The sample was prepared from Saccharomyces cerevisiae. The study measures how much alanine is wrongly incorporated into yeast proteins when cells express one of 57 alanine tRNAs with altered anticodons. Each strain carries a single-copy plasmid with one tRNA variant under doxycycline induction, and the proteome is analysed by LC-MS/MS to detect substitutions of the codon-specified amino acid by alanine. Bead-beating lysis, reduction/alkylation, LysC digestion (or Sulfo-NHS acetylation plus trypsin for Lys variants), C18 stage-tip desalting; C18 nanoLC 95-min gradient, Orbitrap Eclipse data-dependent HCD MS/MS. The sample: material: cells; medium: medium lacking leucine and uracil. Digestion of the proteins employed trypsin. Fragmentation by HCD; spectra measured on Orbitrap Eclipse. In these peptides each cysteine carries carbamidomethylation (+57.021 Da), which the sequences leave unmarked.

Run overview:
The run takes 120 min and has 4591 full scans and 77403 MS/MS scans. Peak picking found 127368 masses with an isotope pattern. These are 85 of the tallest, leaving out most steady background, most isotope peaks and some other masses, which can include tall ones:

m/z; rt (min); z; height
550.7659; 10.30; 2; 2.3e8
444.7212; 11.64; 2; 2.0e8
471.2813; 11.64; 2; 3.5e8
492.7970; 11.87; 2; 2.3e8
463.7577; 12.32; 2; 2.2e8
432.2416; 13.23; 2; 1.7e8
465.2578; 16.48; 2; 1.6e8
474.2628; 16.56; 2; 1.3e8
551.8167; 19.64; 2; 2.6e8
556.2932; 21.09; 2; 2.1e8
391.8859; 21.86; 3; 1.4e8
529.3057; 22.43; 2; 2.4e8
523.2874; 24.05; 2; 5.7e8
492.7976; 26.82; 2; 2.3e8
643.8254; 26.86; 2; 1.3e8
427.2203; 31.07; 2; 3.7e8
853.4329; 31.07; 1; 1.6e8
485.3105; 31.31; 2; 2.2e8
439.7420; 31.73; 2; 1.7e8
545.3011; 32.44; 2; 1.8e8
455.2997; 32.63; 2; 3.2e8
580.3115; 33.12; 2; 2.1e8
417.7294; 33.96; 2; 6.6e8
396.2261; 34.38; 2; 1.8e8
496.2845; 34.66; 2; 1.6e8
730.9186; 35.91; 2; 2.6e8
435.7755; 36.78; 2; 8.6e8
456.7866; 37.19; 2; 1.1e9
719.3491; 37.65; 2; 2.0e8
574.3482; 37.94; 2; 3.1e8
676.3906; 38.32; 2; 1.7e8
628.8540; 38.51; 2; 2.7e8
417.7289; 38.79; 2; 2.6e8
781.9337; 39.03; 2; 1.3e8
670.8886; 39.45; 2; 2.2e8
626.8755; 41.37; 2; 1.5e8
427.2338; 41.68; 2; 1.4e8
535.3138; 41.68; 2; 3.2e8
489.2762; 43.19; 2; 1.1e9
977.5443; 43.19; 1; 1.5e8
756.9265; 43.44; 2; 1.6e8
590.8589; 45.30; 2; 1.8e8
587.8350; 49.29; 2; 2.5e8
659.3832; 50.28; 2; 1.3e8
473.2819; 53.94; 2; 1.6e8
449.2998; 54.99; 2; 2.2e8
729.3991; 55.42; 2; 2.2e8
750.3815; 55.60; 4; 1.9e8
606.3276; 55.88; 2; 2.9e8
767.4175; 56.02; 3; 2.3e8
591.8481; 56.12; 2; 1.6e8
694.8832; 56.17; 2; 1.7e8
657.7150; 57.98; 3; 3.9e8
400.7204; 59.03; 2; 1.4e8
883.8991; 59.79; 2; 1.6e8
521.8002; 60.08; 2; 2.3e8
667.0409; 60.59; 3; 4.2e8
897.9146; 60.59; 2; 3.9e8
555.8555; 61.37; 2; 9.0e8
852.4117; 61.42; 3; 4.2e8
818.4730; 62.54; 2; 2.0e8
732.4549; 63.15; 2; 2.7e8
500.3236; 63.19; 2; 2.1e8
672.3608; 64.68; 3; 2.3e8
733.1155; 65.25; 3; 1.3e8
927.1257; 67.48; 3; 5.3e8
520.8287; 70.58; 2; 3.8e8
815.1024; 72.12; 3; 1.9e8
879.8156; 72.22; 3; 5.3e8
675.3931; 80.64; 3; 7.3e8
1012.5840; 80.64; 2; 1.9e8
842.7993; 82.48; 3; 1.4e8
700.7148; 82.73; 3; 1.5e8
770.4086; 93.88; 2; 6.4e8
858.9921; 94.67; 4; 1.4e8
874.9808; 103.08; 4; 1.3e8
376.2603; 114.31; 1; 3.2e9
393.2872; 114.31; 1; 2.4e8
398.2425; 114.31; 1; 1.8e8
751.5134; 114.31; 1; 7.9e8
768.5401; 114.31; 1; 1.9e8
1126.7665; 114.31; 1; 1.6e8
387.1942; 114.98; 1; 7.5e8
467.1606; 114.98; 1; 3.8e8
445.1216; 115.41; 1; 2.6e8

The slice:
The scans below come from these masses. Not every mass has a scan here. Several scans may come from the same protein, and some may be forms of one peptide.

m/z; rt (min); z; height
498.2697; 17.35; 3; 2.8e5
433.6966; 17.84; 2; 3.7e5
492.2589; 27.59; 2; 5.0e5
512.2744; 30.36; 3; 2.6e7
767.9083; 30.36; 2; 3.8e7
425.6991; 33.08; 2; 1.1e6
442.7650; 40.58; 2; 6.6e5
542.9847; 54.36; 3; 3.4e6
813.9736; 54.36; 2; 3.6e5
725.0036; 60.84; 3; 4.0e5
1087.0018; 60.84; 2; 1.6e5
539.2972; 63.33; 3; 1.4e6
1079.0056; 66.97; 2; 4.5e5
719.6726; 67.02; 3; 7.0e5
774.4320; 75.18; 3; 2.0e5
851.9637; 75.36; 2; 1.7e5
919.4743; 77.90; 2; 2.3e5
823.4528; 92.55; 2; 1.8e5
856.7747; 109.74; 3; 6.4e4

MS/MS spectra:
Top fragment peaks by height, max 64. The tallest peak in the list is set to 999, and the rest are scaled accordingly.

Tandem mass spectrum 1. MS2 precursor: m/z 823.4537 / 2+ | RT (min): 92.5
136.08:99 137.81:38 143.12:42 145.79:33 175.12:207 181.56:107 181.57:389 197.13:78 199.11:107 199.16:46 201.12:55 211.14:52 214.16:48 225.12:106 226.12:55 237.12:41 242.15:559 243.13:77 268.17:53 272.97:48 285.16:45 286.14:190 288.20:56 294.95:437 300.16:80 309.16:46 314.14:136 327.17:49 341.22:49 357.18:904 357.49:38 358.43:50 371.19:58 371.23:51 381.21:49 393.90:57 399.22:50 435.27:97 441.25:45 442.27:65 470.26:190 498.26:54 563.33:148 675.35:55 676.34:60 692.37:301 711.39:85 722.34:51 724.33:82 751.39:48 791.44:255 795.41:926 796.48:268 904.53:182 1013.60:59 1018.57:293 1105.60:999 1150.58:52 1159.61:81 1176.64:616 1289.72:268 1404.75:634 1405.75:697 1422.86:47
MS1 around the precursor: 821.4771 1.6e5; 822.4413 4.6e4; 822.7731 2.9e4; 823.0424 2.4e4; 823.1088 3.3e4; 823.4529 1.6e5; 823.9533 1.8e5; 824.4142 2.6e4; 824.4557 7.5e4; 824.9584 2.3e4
Proposed peptide: AK[Acetyl]DLASNLVEQFLR
Confidence in the match: secure
Protein: Importin beta SMX1 (SXM1, Q04175)
Annotation: immonium K(ac) 143.12 | y1 175.12 | a2 214.16 | b2-NH3 225.12 | b2 242.15 | K[Acetyl]D internal 286.14 | y2 288.20 | DLA internal 300.16 | b3 357.18 | K[Acetyl]DL internal 399.22 | y3 435.27 | a4 442.27 | b4 470.26 | y4 563.33 | y5-NH3 675.35 | y5 692.37 | y6 791.44 | y7 904.53 | y8 1018.57 | y9 1105.60 | y10-NH3 1159.61 | y10 1176.64 | y11 1289.72 | y12 1404.75 | y12 iso1 1405.75

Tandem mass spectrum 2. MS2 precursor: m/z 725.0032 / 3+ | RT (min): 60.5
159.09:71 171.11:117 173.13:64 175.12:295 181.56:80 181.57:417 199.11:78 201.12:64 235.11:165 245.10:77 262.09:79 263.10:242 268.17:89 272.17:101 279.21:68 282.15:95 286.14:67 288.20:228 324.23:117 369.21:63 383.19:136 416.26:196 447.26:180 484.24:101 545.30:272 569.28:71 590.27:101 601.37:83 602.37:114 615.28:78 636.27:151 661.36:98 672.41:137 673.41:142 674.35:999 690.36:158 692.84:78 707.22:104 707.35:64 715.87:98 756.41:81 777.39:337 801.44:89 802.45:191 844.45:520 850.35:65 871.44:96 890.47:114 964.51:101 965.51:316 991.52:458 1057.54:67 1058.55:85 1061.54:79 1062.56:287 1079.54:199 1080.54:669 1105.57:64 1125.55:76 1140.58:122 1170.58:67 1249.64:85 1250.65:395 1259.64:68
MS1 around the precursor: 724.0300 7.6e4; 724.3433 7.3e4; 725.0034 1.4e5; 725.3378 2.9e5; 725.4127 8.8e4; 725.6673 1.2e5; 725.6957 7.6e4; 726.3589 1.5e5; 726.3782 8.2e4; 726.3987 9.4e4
Proposed peptide: FDANSSDINM[Oxidation]AFK[Acetyl]EEGALR
Confidence in the match: secure
Protein: Importin beta SMX1 (SXM1, Q04175)
Annotation: y1 175.12 | a2 235.11 | b2 263.10 | y2 288.20 | y4 416.26 | y5 545.30 | y6 674.35 | y7 844.45 | y8 991.52 | y9 1062.56 | y11-CH4SO 1259.64

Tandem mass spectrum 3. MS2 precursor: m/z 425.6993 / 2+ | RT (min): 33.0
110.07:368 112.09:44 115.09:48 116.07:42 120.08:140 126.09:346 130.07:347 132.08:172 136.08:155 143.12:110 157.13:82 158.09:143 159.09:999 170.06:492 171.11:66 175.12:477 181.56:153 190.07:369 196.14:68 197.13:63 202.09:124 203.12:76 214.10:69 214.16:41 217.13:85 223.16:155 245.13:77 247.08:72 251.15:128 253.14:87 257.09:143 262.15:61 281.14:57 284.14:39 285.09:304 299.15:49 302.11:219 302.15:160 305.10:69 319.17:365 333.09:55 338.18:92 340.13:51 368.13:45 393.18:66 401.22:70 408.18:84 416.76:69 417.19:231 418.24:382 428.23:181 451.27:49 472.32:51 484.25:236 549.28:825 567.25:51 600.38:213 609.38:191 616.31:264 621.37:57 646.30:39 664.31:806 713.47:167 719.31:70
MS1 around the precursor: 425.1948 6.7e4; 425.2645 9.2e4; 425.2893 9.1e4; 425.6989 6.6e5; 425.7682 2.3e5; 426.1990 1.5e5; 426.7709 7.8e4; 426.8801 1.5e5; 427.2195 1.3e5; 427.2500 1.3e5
Proposed peptide: WDMVGSR
Confidence in the match: secure
Protein: Importin beta SMX1 (SXM1, Q04175)
Annotation: immonium R-NH3 112.09 | y1-NH3 158.09 | immonium W 159.09 | y1 175.12 | y2-NH3 245.13 | DM internal 247.08 | y2 262.15 | b2 302.11 | y3-NH3 302.15 | y3 319.17 | y4-NH3 401.22 | p-NH3++ 417.19 | y4 418.24 | y5 549.28 | y6-H2O 646.30 | y6 664.31

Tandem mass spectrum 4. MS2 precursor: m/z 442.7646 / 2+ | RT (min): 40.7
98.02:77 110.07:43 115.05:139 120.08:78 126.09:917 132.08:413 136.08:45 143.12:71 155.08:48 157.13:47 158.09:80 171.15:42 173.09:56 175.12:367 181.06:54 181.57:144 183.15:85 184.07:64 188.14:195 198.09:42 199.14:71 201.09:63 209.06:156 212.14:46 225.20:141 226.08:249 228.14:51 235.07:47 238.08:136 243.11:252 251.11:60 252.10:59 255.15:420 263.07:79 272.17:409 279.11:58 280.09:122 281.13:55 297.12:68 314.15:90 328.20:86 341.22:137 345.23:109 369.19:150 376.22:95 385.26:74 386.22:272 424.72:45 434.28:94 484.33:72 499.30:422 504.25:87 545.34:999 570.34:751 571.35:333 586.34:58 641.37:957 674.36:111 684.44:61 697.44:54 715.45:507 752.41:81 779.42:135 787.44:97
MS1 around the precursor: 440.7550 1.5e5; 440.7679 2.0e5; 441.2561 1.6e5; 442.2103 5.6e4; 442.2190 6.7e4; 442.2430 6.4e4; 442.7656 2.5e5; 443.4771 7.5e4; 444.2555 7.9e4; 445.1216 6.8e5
Proposed peptide: EAISVIPR
Confidence in the match: secure
Protein: Pleckstrin homology domain protein OPY1 (OPY1, P38271)
Annotation: y1-NH3 158.09 | a2 173.09 | y1 175.12 | b2 201.09 | y2-NH3 255.15 | y2 272.17 | y3 385.26 | y4 484.33 | y6 684.44

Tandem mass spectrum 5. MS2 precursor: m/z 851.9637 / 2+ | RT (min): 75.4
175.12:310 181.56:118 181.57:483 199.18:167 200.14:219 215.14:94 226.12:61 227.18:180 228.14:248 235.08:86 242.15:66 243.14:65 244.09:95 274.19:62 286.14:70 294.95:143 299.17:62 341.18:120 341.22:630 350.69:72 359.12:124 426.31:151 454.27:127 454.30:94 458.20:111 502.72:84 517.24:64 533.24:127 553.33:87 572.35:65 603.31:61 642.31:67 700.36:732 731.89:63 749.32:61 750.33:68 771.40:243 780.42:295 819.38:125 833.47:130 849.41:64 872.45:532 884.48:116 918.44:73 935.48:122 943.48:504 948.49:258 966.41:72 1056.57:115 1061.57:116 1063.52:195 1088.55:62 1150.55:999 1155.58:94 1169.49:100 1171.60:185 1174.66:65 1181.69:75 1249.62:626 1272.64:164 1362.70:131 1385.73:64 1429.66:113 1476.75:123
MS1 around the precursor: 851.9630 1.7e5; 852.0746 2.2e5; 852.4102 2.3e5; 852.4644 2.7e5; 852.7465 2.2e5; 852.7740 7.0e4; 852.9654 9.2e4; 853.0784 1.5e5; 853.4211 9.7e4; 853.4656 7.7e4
Proposed peptide: LLNIVSDDNFALNVR
Confidence in the match: secure
Protein: Importin beta SMX1 (SXM1, Q04175)
Annotation: y1 175.12 | a2 199.18 | b2 227.18 | y2 274.19 | ALN internal 299.17 | b3 341.22 | a4 426.31 | b4 454.30 | y5 572.35 | y7 833.47 | y8 948.49 | y9 1063.52 | y10 1150.55 | y11 1249.62 | y12 1362.70 | y13 1476.75

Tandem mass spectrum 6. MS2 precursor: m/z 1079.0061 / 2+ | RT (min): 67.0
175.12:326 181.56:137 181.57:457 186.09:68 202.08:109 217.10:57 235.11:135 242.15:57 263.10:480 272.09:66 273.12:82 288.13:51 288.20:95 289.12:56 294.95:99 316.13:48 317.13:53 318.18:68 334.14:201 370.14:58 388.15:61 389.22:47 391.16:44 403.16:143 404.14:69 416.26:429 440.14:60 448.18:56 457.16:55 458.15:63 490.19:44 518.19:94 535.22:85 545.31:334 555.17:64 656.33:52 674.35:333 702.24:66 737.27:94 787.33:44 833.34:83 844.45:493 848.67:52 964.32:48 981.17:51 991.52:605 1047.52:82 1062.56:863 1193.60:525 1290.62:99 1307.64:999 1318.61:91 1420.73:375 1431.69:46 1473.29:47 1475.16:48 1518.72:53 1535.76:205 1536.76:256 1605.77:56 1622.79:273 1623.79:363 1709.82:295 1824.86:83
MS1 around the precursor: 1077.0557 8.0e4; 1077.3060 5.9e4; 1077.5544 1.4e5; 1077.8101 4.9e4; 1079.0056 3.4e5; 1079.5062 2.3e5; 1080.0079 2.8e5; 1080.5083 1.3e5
Compared with scan 2, this peptide measures about 15.99 Da lighter. The peaks in common include that scan's y1, y2, y4, y5, y6, y7, y8 and y9.
Proposed peptide: FDANSSDINMAFK[Acetyl]EEGALR
Confidence in the match: secure
Protein: Importin beta SMX1 (SXM1, Q04175)
Annotation: y1 175.12 | AN internal 186.09 | NS internal 202.08 | a2 235.11 | GAL internal 242.15 | b2 263.10 | ANS internal 273.12 | y2 288.20 | b3-H2O 316.13 | NMA internal 317.13 | FK[Acetyl] internal 318.18 | b3 334.14 | DANS internal 388.15 | AFK[Acetyl] internal 389.22 | NSSD internal 404.14 | y4 416.26 | b4 448.18 | b5-NH3 518.19 | b5 535.22 | y5 545.31 | y6-H2O 656.33 | y6 674.35 | b7 737.27 | b8-NH3 833.34 | y7 844.45 | y8 991.52 | y9 1062.56 | y10 1193.60 | y11-NH3 1290.62 | y11 1307.64 | y12 1420.73 | y13-NH3 1518.72 | y13 1535.76 | y13 iso1 1536.76 | y14-NH3 1605.77 | y14 1622.79 | y14 iso1 1623.79 | y15 1709.82

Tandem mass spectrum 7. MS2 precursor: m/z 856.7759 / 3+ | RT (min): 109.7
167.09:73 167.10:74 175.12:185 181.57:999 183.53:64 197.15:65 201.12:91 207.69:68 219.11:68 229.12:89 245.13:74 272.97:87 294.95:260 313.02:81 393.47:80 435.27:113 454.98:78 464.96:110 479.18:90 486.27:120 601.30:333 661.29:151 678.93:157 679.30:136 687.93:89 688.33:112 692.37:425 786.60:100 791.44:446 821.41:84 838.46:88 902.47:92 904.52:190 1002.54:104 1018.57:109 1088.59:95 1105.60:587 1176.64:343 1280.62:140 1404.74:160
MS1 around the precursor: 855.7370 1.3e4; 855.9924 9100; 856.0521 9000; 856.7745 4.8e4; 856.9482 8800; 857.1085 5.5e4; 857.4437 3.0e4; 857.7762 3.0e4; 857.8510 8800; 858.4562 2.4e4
Relative to scan 1, the neutral mass is about 922.41 Da heavier. Recurring here: that scan's y3, y5, y6, y7, y8, y9, y10 and y12.
Proposed peptide: FSDELSPFAK[Acetyl]DLASNLVEQFLR
Confidence in the match: secure
Protein: Importin beta SMX1 (SXM1, Q04175)
Annotation: y1 175.12 | LS internal 201.12 | FA internal 219.11 | DL internal 229.12 | PF internal 245.13 | y3 435.27 | b4 479.18 | PFAK[Acetyl] internal 486.27 | PFAK[Acetyl]D internal 601.30 | b6-H2O 661.29 | b6 679.30 | b12-NH3++ 688.33 | y5 692.37 | y6 791.44 | y7 904.52 | y8 1018.57 | y9 1105.60 | y10 1176.64 | y12 1404.74

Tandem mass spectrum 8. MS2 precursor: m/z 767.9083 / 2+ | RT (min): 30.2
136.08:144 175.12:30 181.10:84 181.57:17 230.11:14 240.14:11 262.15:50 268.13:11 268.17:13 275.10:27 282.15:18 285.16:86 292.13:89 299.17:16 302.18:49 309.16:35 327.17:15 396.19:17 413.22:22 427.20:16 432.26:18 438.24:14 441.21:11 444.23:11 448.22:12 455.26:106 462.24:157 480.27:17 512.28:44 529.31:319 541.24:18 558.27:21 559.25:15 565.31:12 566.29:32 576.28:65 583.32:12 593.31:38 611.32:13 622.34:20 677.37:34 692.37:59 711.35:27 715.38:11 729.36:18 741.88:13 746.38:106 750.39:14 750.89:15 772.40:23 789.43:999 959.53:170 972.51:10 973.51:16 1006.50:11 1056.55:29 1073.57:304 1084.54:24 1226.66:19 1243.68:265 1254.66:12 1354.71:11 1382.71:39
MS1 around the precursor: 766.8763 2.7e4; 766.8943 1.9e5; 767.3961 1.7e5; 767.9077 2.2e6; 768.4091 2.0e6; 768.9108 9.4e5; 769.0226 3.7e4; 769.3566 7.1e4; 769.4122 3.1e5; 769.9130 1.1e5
Proposed peptide: YQK[Acetyl]NK[Acetyl]PYPK[Acetyl]SR
Confidence in the match: probable
Protein: Large ribosomal subunit protein uL16 (RPL10, P41805)
Annotation: immonium Y 136.08 | y1 175.12 | y2 262.15 | K[Acetyl]P internal 268.17 | b2-NH3 275.10 | K[Acetyl]N internal 285.16 | b2 292.13 | QK[Acetyl] internal 299.17 | b6-H2O++ 413.22 | y3 432.26 | b3-H2O 444.23 | K[Acetyl]NK[Acetyl] internal 455.26 | b3 462.24 | y7++ 480.27 | y4-NH3 512.28 | y4 529.31 | b4-H2O 558.27 | b4-NH3 559.25 | b4 576.28 | QK[Acetyl]NK[Acetyl] internal 583.32 | y9++ 622.34 | y10-H2O++ 677.37 | y5 692.37 | b5-NH3 729.36 | b5 746.38 | y6-NH3 772.40 | y6 789.43 | y7 959.53 | b7 1006.50 | y8-NH3 1056.55 | y8 1073.57 | y9-NH3 1226.66 | y9 1243.68 | y10-NH3 1354.71

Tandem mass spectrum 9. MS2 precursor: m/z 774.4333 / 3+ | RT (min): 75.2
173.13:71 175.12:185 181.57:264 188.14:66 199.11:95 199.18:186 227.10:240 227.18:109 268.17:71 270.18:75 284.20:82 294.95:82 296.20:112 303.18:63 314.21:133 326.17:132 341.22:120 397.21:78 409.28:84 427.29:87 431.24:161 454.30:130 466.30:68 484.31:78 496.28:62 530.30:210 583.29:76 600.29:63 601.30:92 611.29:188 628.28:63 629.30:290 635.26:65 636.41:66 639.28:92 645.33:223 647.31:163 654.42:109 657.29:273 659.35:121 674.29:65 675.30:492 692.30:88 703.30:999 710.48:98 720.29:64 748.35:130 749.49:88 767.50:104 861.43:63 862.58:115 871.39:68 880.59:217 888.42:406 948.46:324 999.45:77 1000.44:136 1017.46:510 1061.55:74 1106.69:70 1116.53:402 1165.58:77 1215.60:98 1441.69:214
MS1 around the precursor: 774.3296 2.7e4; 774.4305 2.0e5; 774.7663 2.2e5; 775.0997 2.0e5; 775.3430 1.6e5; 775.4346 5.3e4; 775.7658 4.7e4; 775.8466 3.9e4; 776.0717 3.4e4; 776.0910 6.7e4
Proposed peptide: LLSILK[Acetyl]K[Acetyl]PEVVENEDVQQR
Confidence in the match: probable
Protein: U4/U6 small nuclear ribonucleoprotein PRP4 (PRP4, P20053)
Annotation: y1 175.12 | PE-CO internal 199.11 | a2 199.18 | PE internal 227.10 | b2 227.18 | K[Acetyl]P internal 268.17 | LK[Acetyl] internal 284.20 | b3-H2O 296.20 | y2 303.18 | b3 314.21 | PEV internal 326.17 | K[Acetyl]K[Acetyl] internal 341.22 | K[Acetyl]PE internal 397.21 | b4-H2O 409.28 | b4 427.29 | y3 431.24 | LK[Acetyl]K[Acetyl] internal 454.30 | SILK[Acetyl] internal 484.31 | K[Acetyl]PEV internal 496.28 | y4 530.30 | y5 645.33 | b6 710.48 | b7-H2O 862.58 | y7-NH3 871.39 | b7 880.59 | y7 888.42 | y8-H2O 999.45 | y8-NH3 1000.44 | y8 1017.46 | b9 1106.69 | y9 1116.53 | y10 1215.60 | y12 1441.69

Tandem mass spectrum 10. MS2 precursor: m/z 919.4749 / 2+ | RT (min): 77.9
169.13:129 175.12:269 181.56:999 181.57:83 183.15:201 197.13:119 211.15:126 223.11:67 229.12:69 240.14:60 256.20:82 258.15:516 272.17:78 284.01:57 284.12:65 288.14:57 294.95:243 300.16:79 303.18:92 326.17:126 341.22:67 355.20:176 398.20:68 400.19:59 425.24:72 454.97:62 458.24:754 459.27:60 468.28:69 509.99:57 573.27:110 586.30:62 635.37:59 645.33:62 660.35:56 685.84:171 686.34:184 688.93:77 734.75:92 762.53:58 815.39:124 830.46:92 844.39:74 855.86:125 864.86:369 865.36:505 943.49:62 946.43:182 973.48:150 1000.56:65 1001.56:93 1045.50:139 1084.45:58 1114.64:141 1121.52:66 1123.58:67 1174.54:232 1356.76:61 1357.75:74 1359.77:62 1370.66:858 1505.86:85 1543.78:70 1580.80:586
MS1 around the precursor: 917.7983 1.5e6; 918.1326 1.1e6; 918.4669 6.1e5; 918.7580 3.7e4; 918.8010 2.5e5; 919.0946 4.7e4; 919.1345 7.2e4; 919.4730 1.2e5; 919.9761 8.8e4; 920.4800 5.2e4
Proposed peptide: SK[Acetyl]PLPVEVMELDPADR
Confidence in the match: secure
Protein: Importin beta SMX1 (SXM1, Q04175)
Annotation: PV-CO internal 169.13 | y1 175.12 | PL-CO internal 183.15 | PV internal 197.13 | PL internal 211.15 | VE internal 229.12 | b2-H2O 240.14 | b2 258.15 | DPA internal 284.12 | PVE internal 326.17 | b3 355.20 | PVEV internal 425.24 | y4 458.24 | b4 468.28 | y5 573.27 | PLPVEV internal 635.37 | y12++ 685.84 | y12++ iso1 686.34 | y7 815.39 | y8 946.43 | y9 1045.50 | y10 1174.54 | y12 1370.66 | y14 1580.80

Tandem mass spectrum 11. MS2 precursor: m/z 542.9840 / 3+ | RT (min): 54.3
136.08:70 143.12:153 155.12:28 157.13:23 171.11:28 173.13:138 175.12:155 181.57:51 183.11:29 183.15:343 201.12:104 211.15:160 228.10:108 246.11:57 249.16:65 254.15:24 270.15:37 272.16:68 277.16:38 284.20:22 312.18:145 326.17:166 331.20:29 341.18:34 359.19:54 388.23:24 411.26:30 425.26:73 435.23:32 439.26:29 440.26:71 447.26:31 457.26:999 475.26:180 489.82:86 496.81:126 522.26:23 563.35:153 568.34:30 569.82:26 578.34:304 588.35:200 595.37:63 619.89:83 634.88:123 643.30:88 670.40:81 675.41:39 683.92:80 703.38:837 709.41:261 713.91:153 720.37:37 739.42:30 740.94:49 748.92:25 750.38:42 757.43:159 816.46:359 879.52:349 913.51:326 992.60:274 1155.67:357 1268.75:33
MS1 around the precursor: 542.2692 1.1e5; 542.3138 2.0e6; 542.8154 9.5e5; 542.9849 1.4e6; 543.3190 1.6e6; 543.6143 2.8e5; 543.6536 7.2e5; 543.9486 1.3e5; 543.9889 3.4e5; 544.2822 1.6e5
Proposed peptide: LSSAIYLK[Acetyl]NK[Acetyl]IHR
Confidence in the match: probable
Protein: Importin beta SMX1 (SXM1, Q04175)
Annotation: immonium Y 136.08 | immonium K(ac) 143.12 | a2 173.13 | y1 175.12 | b2-H2O 183.11 | b2 201.12 | SSA-H2O internal 228.10 | SSA internal 246.11 | SAI-H2O internal 254.15 | b3-H2O 270.15 | SAI internal 272.16 | y2 312.18 | a4 331.20 | b4-H2O 341.18 | b4 359.19 | y3 425.26 | SAIY internal 435.23 | y6++ 440.26 | YLK[Acetyl] internal 447.26 | y7++ 496.81 | LK[Acetyl]NK[Acetyl] internal 568.34 | y8-NH3++ 569.82 | y8++ 578.34 | y4 595.37 | y9++ 634.88 | y10++ 670.40 | y5 709.41 | y11++ 713.91 | y12-NH3++ 748.92 | y12++ 757.43 | y6 879.52 | y7 992.60 | y8 1155.67 | y9 1268.75

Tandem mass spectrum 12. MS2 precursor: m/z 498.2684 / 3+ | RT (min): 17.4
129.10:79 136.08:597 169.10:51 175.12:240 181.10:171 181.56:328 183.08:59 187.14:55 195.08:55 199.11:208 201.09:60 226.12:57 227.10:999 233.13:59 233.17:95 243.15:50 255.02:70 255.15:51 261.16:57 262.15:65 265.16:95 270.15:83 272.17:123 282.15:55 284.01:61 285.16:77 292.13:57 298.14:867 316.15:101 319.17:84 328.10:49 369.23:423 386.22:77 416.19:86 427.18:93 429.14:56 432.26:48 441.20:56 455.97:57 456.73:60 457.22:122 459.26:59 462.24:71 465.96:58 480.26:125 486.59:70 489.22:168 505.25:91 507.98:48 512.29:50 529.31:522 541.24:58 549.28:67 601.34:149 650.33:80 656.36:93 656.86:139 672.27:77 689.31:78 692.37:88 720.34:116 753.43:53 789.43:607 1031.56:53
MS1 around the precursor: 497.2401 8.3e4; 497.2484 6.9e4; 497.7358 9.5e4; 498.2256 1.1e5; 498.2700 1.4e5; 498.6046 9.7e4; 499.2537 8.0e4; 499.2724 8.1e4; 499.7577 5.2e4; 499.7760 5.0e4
Relative to scan 8, this peptide measures about 42.02 Da lighter. The peaks in common include that scan's b2, b3, y1, y2, y3, y4, y5 and y6. Shifted by that mass, divided by the ion's charge: scan 8's y7++ to 459.26, y8 to 1031.56, y9++ to 601.34.
Proposed peptide: YQK[Acetyl]NKPYPK[Acetyl]SR
Confidence in the match: probable
Protein: Large ribosomal subunit protein uL16 (RPL10, P41805)
Annotation: immonium Y 136.08 | y1 175.12 | y2 262.15 | y4++ 265.16 | b2 292.13 | y6-H2O++ 386.22 | y3 432.26 | y7++ 459.26 | b3 462.24 | y4-NH3 512.29 | y4 529.31 | y9++ 601.34 | y10-H2O++ 656.36 | y10-NH3++ 656.86 | y5 692.37 | y6 789.43 | y8 1031.56

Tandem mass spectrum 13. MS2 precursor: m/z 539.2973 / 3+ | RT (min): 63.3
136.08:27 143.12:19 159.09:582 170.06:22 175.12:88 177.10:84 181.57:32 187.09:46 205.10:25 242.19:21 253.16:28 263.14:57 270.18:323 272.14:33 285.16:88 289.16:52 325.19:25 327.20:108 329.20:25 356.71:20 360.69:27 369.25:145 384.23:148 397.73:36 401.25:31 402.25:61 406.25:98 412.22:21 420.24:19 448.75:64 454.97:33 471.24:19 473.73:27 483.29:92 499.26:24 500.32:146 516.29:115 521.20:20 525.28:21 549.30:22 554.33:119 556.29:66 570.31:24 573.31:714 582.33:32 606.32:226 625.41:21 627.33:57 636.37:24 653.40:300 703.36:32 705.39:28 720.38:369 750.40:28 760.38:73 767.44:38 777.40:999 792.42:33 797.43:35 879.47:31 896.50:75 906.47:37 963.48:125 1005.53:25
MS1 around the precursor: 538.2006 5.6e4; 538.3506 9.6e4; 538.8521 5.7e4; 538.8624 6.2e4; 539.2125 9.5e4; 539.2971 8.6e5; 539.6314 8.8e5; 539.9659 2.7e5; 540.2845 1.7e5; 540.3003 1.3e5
Proposed peptide: VK[Acetyl]VNK[Acetyl]WGFGNLNR
Confidence in the match: favoured
Also possible: [Acetyl]-VKVNK[Acetyl]WGFGNLNR - outside chance
Protein: Importin beta SMX1 (SXM1, Q04175), if the peptide is right
Annotation for the first candidate: immonium K(ac) 143.12 | immonium W 159.09 | y1 175.12 | GF-CO internal 177.10 | GF internal 205.10 | a2 242.19 | b2-NH3 253.16 | b2 270.18 | y2-NH3 272.14 | NK[Acetyl] internal 285.16 | y2 289.16 | b5++ 327.20 | y6++ 360.69 | b3 369.25 | K[Acetyl]VN internal 384.23 | y3 402.25 | b6++ 420.24 | b7++ 448.75 | NK[Acetyl]W internal 471.24 | y8-NH3++ 473.73 | b4 483.29 | y4-NH3 499.26 | y4 516.29 | K[Acetyl]VNK[Acetyl] internal 554.33 | y5-NH3 556.29 | VNK[Acetyl]W internal 570.31 | y5 573.31 | a5 625.41 | b5-NH3 636.37 | b5 653.40 | y6-NH3 703.36 | y6 720.38 | y7-NH3 760.38 | y7 777.40 | b7-NH3 879.47 | b7 896.50 | y8 963.48

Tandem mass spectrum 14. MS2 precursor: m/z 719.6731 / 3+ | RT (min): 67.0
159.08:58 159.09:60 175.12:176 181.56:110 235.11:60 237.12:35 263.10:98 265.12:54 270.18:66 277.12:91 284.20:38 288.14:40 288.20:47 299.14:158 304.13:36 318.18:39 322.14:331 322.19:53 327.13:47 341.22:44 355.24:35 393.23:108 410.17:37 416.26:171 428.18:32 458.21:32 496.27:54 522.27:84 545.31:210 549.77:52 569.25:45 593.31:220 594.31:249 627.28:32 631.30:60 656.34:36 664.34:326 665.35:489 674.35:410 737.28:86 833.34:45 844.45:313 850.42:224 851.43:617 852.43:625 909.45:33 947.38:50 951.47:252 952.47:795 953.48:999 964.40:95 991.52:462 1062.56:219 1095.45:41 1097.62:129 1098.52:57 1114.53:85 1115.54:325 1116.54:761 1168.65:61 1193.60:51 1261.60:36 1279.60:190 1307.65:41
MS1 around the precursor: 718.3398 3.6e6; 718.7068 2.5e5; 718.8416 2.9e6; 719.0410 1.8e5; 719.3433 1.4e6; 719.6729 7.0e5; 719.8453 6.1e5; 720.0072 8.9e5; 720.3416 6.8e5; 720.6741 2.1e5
Same neutral mass as scan 6, at another charge and at about the same time. The peaks in common include scan 6's y4, y5, y6, y7, y8, y9, y10 and y11.
Proposed peptide: FDANSSDINMAFK[Acetyl]EEGALR
Confidence in the match: secure
Protein: Importin beta SMX1 (SXM1, Q04175)
Annotation: y1 175.12 | a2 235.11 | b2 263.10 | y2 288.20 | y4 416.26 | y8++ 496.27 | y5 545.31 | y6-H2O 656.34 | y6 674.35 | b7 737.28 | b8-NH3 833.34 | y7 844.45 | b9-NH3 947.38 | b9 964.40 | y8 991.52 | y9 1062.56 | b10 1095.45 | y10 1193.60 | y11 1307.65

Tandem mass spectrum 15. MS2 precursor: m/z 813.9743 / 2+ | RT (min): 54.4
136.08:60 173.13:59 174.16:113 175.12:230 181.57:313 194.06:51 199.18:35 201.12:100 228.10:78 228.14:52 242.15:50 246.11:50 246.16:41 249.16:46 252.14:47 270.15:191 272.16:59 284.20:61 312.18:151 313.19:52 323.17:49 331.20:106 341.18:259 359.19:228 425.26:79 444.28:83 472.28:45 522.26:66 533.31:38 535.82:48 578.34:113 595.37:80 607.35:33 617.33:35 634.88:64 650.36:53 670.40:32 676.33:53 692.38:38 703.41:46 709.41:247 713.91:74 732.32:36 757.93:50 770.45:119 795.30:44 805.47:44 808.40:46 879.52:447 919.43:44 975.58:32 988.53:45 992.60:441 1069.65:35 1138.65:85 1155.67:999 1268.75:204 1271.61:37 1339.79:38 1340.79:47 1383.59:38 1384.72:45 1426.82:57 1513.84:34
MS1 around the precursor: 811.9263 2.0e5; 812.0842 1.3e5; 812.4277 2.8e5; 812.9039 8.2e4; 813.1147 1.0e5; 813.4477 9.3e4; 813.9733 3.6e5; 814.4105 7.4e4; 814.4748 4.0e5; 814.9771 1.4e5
The same neutral mass as scan 11, at another charge and at about the same time. The peaks in common include that scan's y6, y7, y8, y8++, y9, y9++, y10++ and y11++.
Proposed peptide: LSSAIYLK[Acetyl]NK[Acetyl]IHR
Confidence in the match: probable
Protein: Importin beta SMX1 (SXM1, Q04175)
Annotation: immonium Y 136.08 | a2 173.13 | y1 175.12 | b2 201.12 | SSA-H2O internal 228.10 | SSA internal 246.11 | b3-H2O 270.15 | SAI internal 272.16 | LK[Acetyl] internal 284.20 | y2 312.18 | a4 331.20 | b4-H2O 341.18 | b4 359.19 | y3 425.26 | a5 444.28 | b5 472.28 | y8++ 578.34 | y4 595.37 | b6-H2O 617.33 | y9++ 634.88 | y10++ 670.40 | y5-NH3 692.38 | y5 709.41 | y11++ 713.91 | p-NH3++ 805.47 | y6 879.52 | y7-NH3 975.58 | y7 992.60 | y8-NH3 1138.65 | y8 1155.67 | y9 1268.75 | y10 1339.79 | y10 iso1 1340.79 | y11 1426.82

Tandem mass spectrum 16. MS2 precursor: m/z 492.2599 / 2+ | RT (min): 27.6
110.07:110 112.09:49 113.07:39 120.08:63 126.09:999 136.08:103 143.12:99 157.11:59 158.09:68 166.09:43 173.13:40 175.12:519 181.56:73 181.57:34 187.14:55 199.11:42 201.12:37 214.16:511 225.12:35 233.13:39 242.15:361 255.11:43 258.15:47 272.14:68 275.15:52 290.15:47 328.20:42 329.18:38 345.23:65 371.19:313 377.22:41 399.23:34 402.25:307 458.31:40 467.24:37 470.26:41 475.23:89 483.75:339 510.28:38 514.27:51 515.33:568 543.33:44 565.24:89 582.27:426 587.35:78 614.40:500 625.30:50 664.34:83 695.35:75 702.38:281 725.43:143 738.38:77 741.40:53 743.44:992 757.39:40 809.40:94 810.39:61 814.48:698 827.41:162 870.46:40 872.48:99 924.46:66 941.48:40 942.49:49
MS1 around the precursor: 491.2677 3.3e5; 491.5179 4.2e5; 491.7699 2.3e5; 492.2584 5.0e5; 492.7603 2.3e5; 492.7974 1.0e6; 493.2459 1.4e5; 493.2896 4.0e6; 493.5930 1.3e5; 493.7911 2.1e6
Proposed peptide: RYFDINR
Confidence in the match: secure
Protein: Importin beta SMX1 (SXM1, Q04175)
Annotation: immonium R-NH3 112.09 | immonium F 120.08 | immonium Y 136.08 | y1-H2O 157.11 | y1-NH3 158.09 | y1 175.12 | y2-NH3 272.14 | y3 402.25 | b3 467.24 | p-NH3++ 483.75 | b4-NH3 565.24 | b4 582.27 | y5 664.34 | b5 695.35 | b6 809.40 | y6 827.41

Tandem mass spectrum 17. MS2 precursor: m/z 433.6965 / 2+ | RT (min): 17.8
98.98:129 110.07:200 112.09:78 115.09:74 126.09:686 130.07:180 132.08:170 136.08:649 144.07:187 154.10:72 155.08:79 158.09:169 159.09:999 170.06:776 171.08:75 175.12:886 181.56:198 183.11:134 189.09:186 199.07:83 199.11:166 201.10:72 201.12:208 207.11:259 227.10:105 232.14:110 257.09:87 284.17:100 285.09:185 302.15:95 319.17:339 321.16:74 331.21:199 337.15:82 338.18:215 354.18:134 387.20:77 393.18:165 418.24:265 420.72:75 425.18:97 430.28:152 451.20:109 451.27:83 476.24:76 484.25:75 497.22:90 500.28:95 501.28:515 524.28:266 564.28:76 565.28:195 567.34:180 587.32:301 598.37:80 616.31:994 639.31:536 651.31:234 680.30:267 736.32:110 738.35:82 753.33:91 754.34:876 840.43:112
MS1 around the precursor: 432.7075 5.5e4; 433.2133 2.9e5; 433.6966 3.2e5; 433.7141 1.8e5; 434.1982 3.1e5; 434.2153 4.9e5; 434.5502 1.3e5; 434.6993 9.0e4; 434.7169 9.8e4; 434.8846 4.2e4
Against scan 3, the neutral mass is about 15.99 Da heavier. Shared peaks include that scan's y1, y3 and y4. Moved by the same mass: scan 3's y5 to 565.28, y6 to 680.30.
Proposed peptide: WDM[Oxidation]VGSR
Confidence in the match: secure
Protein: Importin beta SMX1 (SXM1, Q04175)
Annotation: immonium R-NH3 112.09 | y1-NH3 158.09 | immonium W 159.09 | y1 175.12 | y3-NH3 302.15 | y3 319.17 | y4 418.24 | p-NH3++ 425.18 | y5-CH4SO 501.28 | y5 565.28 | y6-CH4SO 616.31 | y6 680.30

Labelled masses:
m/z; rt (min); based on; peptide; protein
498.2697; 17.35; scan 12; YQK[Acetyl]NKPYPK[Acetyl]SR; RPL10
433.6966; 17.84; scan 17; WDM[Oxidation]VGSR; SXM1
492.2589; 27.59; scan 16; RYFDINR; SXM1
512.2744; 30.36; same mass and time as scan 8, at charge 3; YQK[Acetyl]NK[Acetyl]PYPK[Acetyl]SR; RPL10
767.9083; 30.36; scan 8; YQK[Acetyl]NK[Acetyl]PYPK[Acetyl]SR; RPL10
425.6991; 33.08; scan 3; WDMVGSR; SXM1
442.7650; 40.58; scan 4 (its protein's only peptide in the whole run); EAISVIPR; OPY1 (rests on one peptide)
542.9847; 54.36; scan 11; LSSAIYLK[Acetyl]NK[Acetyl]IHR; SXM1
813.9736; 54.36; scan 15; LSSAIYLK[Acetyl]NK[Acetyl]IHR; SXM1
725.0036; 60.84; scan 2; FDANSSDINM[Oxidation]AFK[Acetyl]EEGALR; SXM1
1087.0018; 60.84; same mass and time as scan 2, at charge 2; FDANSSDINM[Oxidation]AFK[Acetyl]EEGALR; SXM1
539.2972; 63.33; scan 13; VK[Acetyl]VNK[Acetyl]WGFGNLNR (uncertain); SXM1, if the peptide is right
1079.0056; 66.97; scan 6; FDANSSDINMAFK[Acetyl]EEGALR; SXM1
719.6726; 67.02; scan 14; FDANSSDINMAFK[Acetyl]EEGALR; SXM1
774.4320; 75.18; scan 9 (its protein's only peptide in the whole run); LLSILK[Acetyl]K[Acetyl]PEVVENEDVQQR; PRP4 (rests on one peptide)
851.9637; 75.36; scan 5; LLNIVSDDNFALNVR; SXM1
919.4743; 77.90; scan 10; SK[Acetyl]PLPVEVMELDPADR; SXM1
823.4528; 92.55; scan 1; AK[Acetyl]DLASNLVEQFLR; SXM1
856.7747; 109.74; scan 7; FSDELSPFAK[Acetyl]DLASNLVEQFLR; SXM1

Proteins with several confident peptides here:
- Scans 1, 2, 3, 5, 6, 7, 10, 11, 14, 15, 16 and 17: 8 peptides of Importin beta SMX1 (SXM1, Q04175). These scans cover residues 42-69, 156-162, 232-247, 372-378, 416-434 and 565-586 of its 944 residues. Scan 13 may belong here too.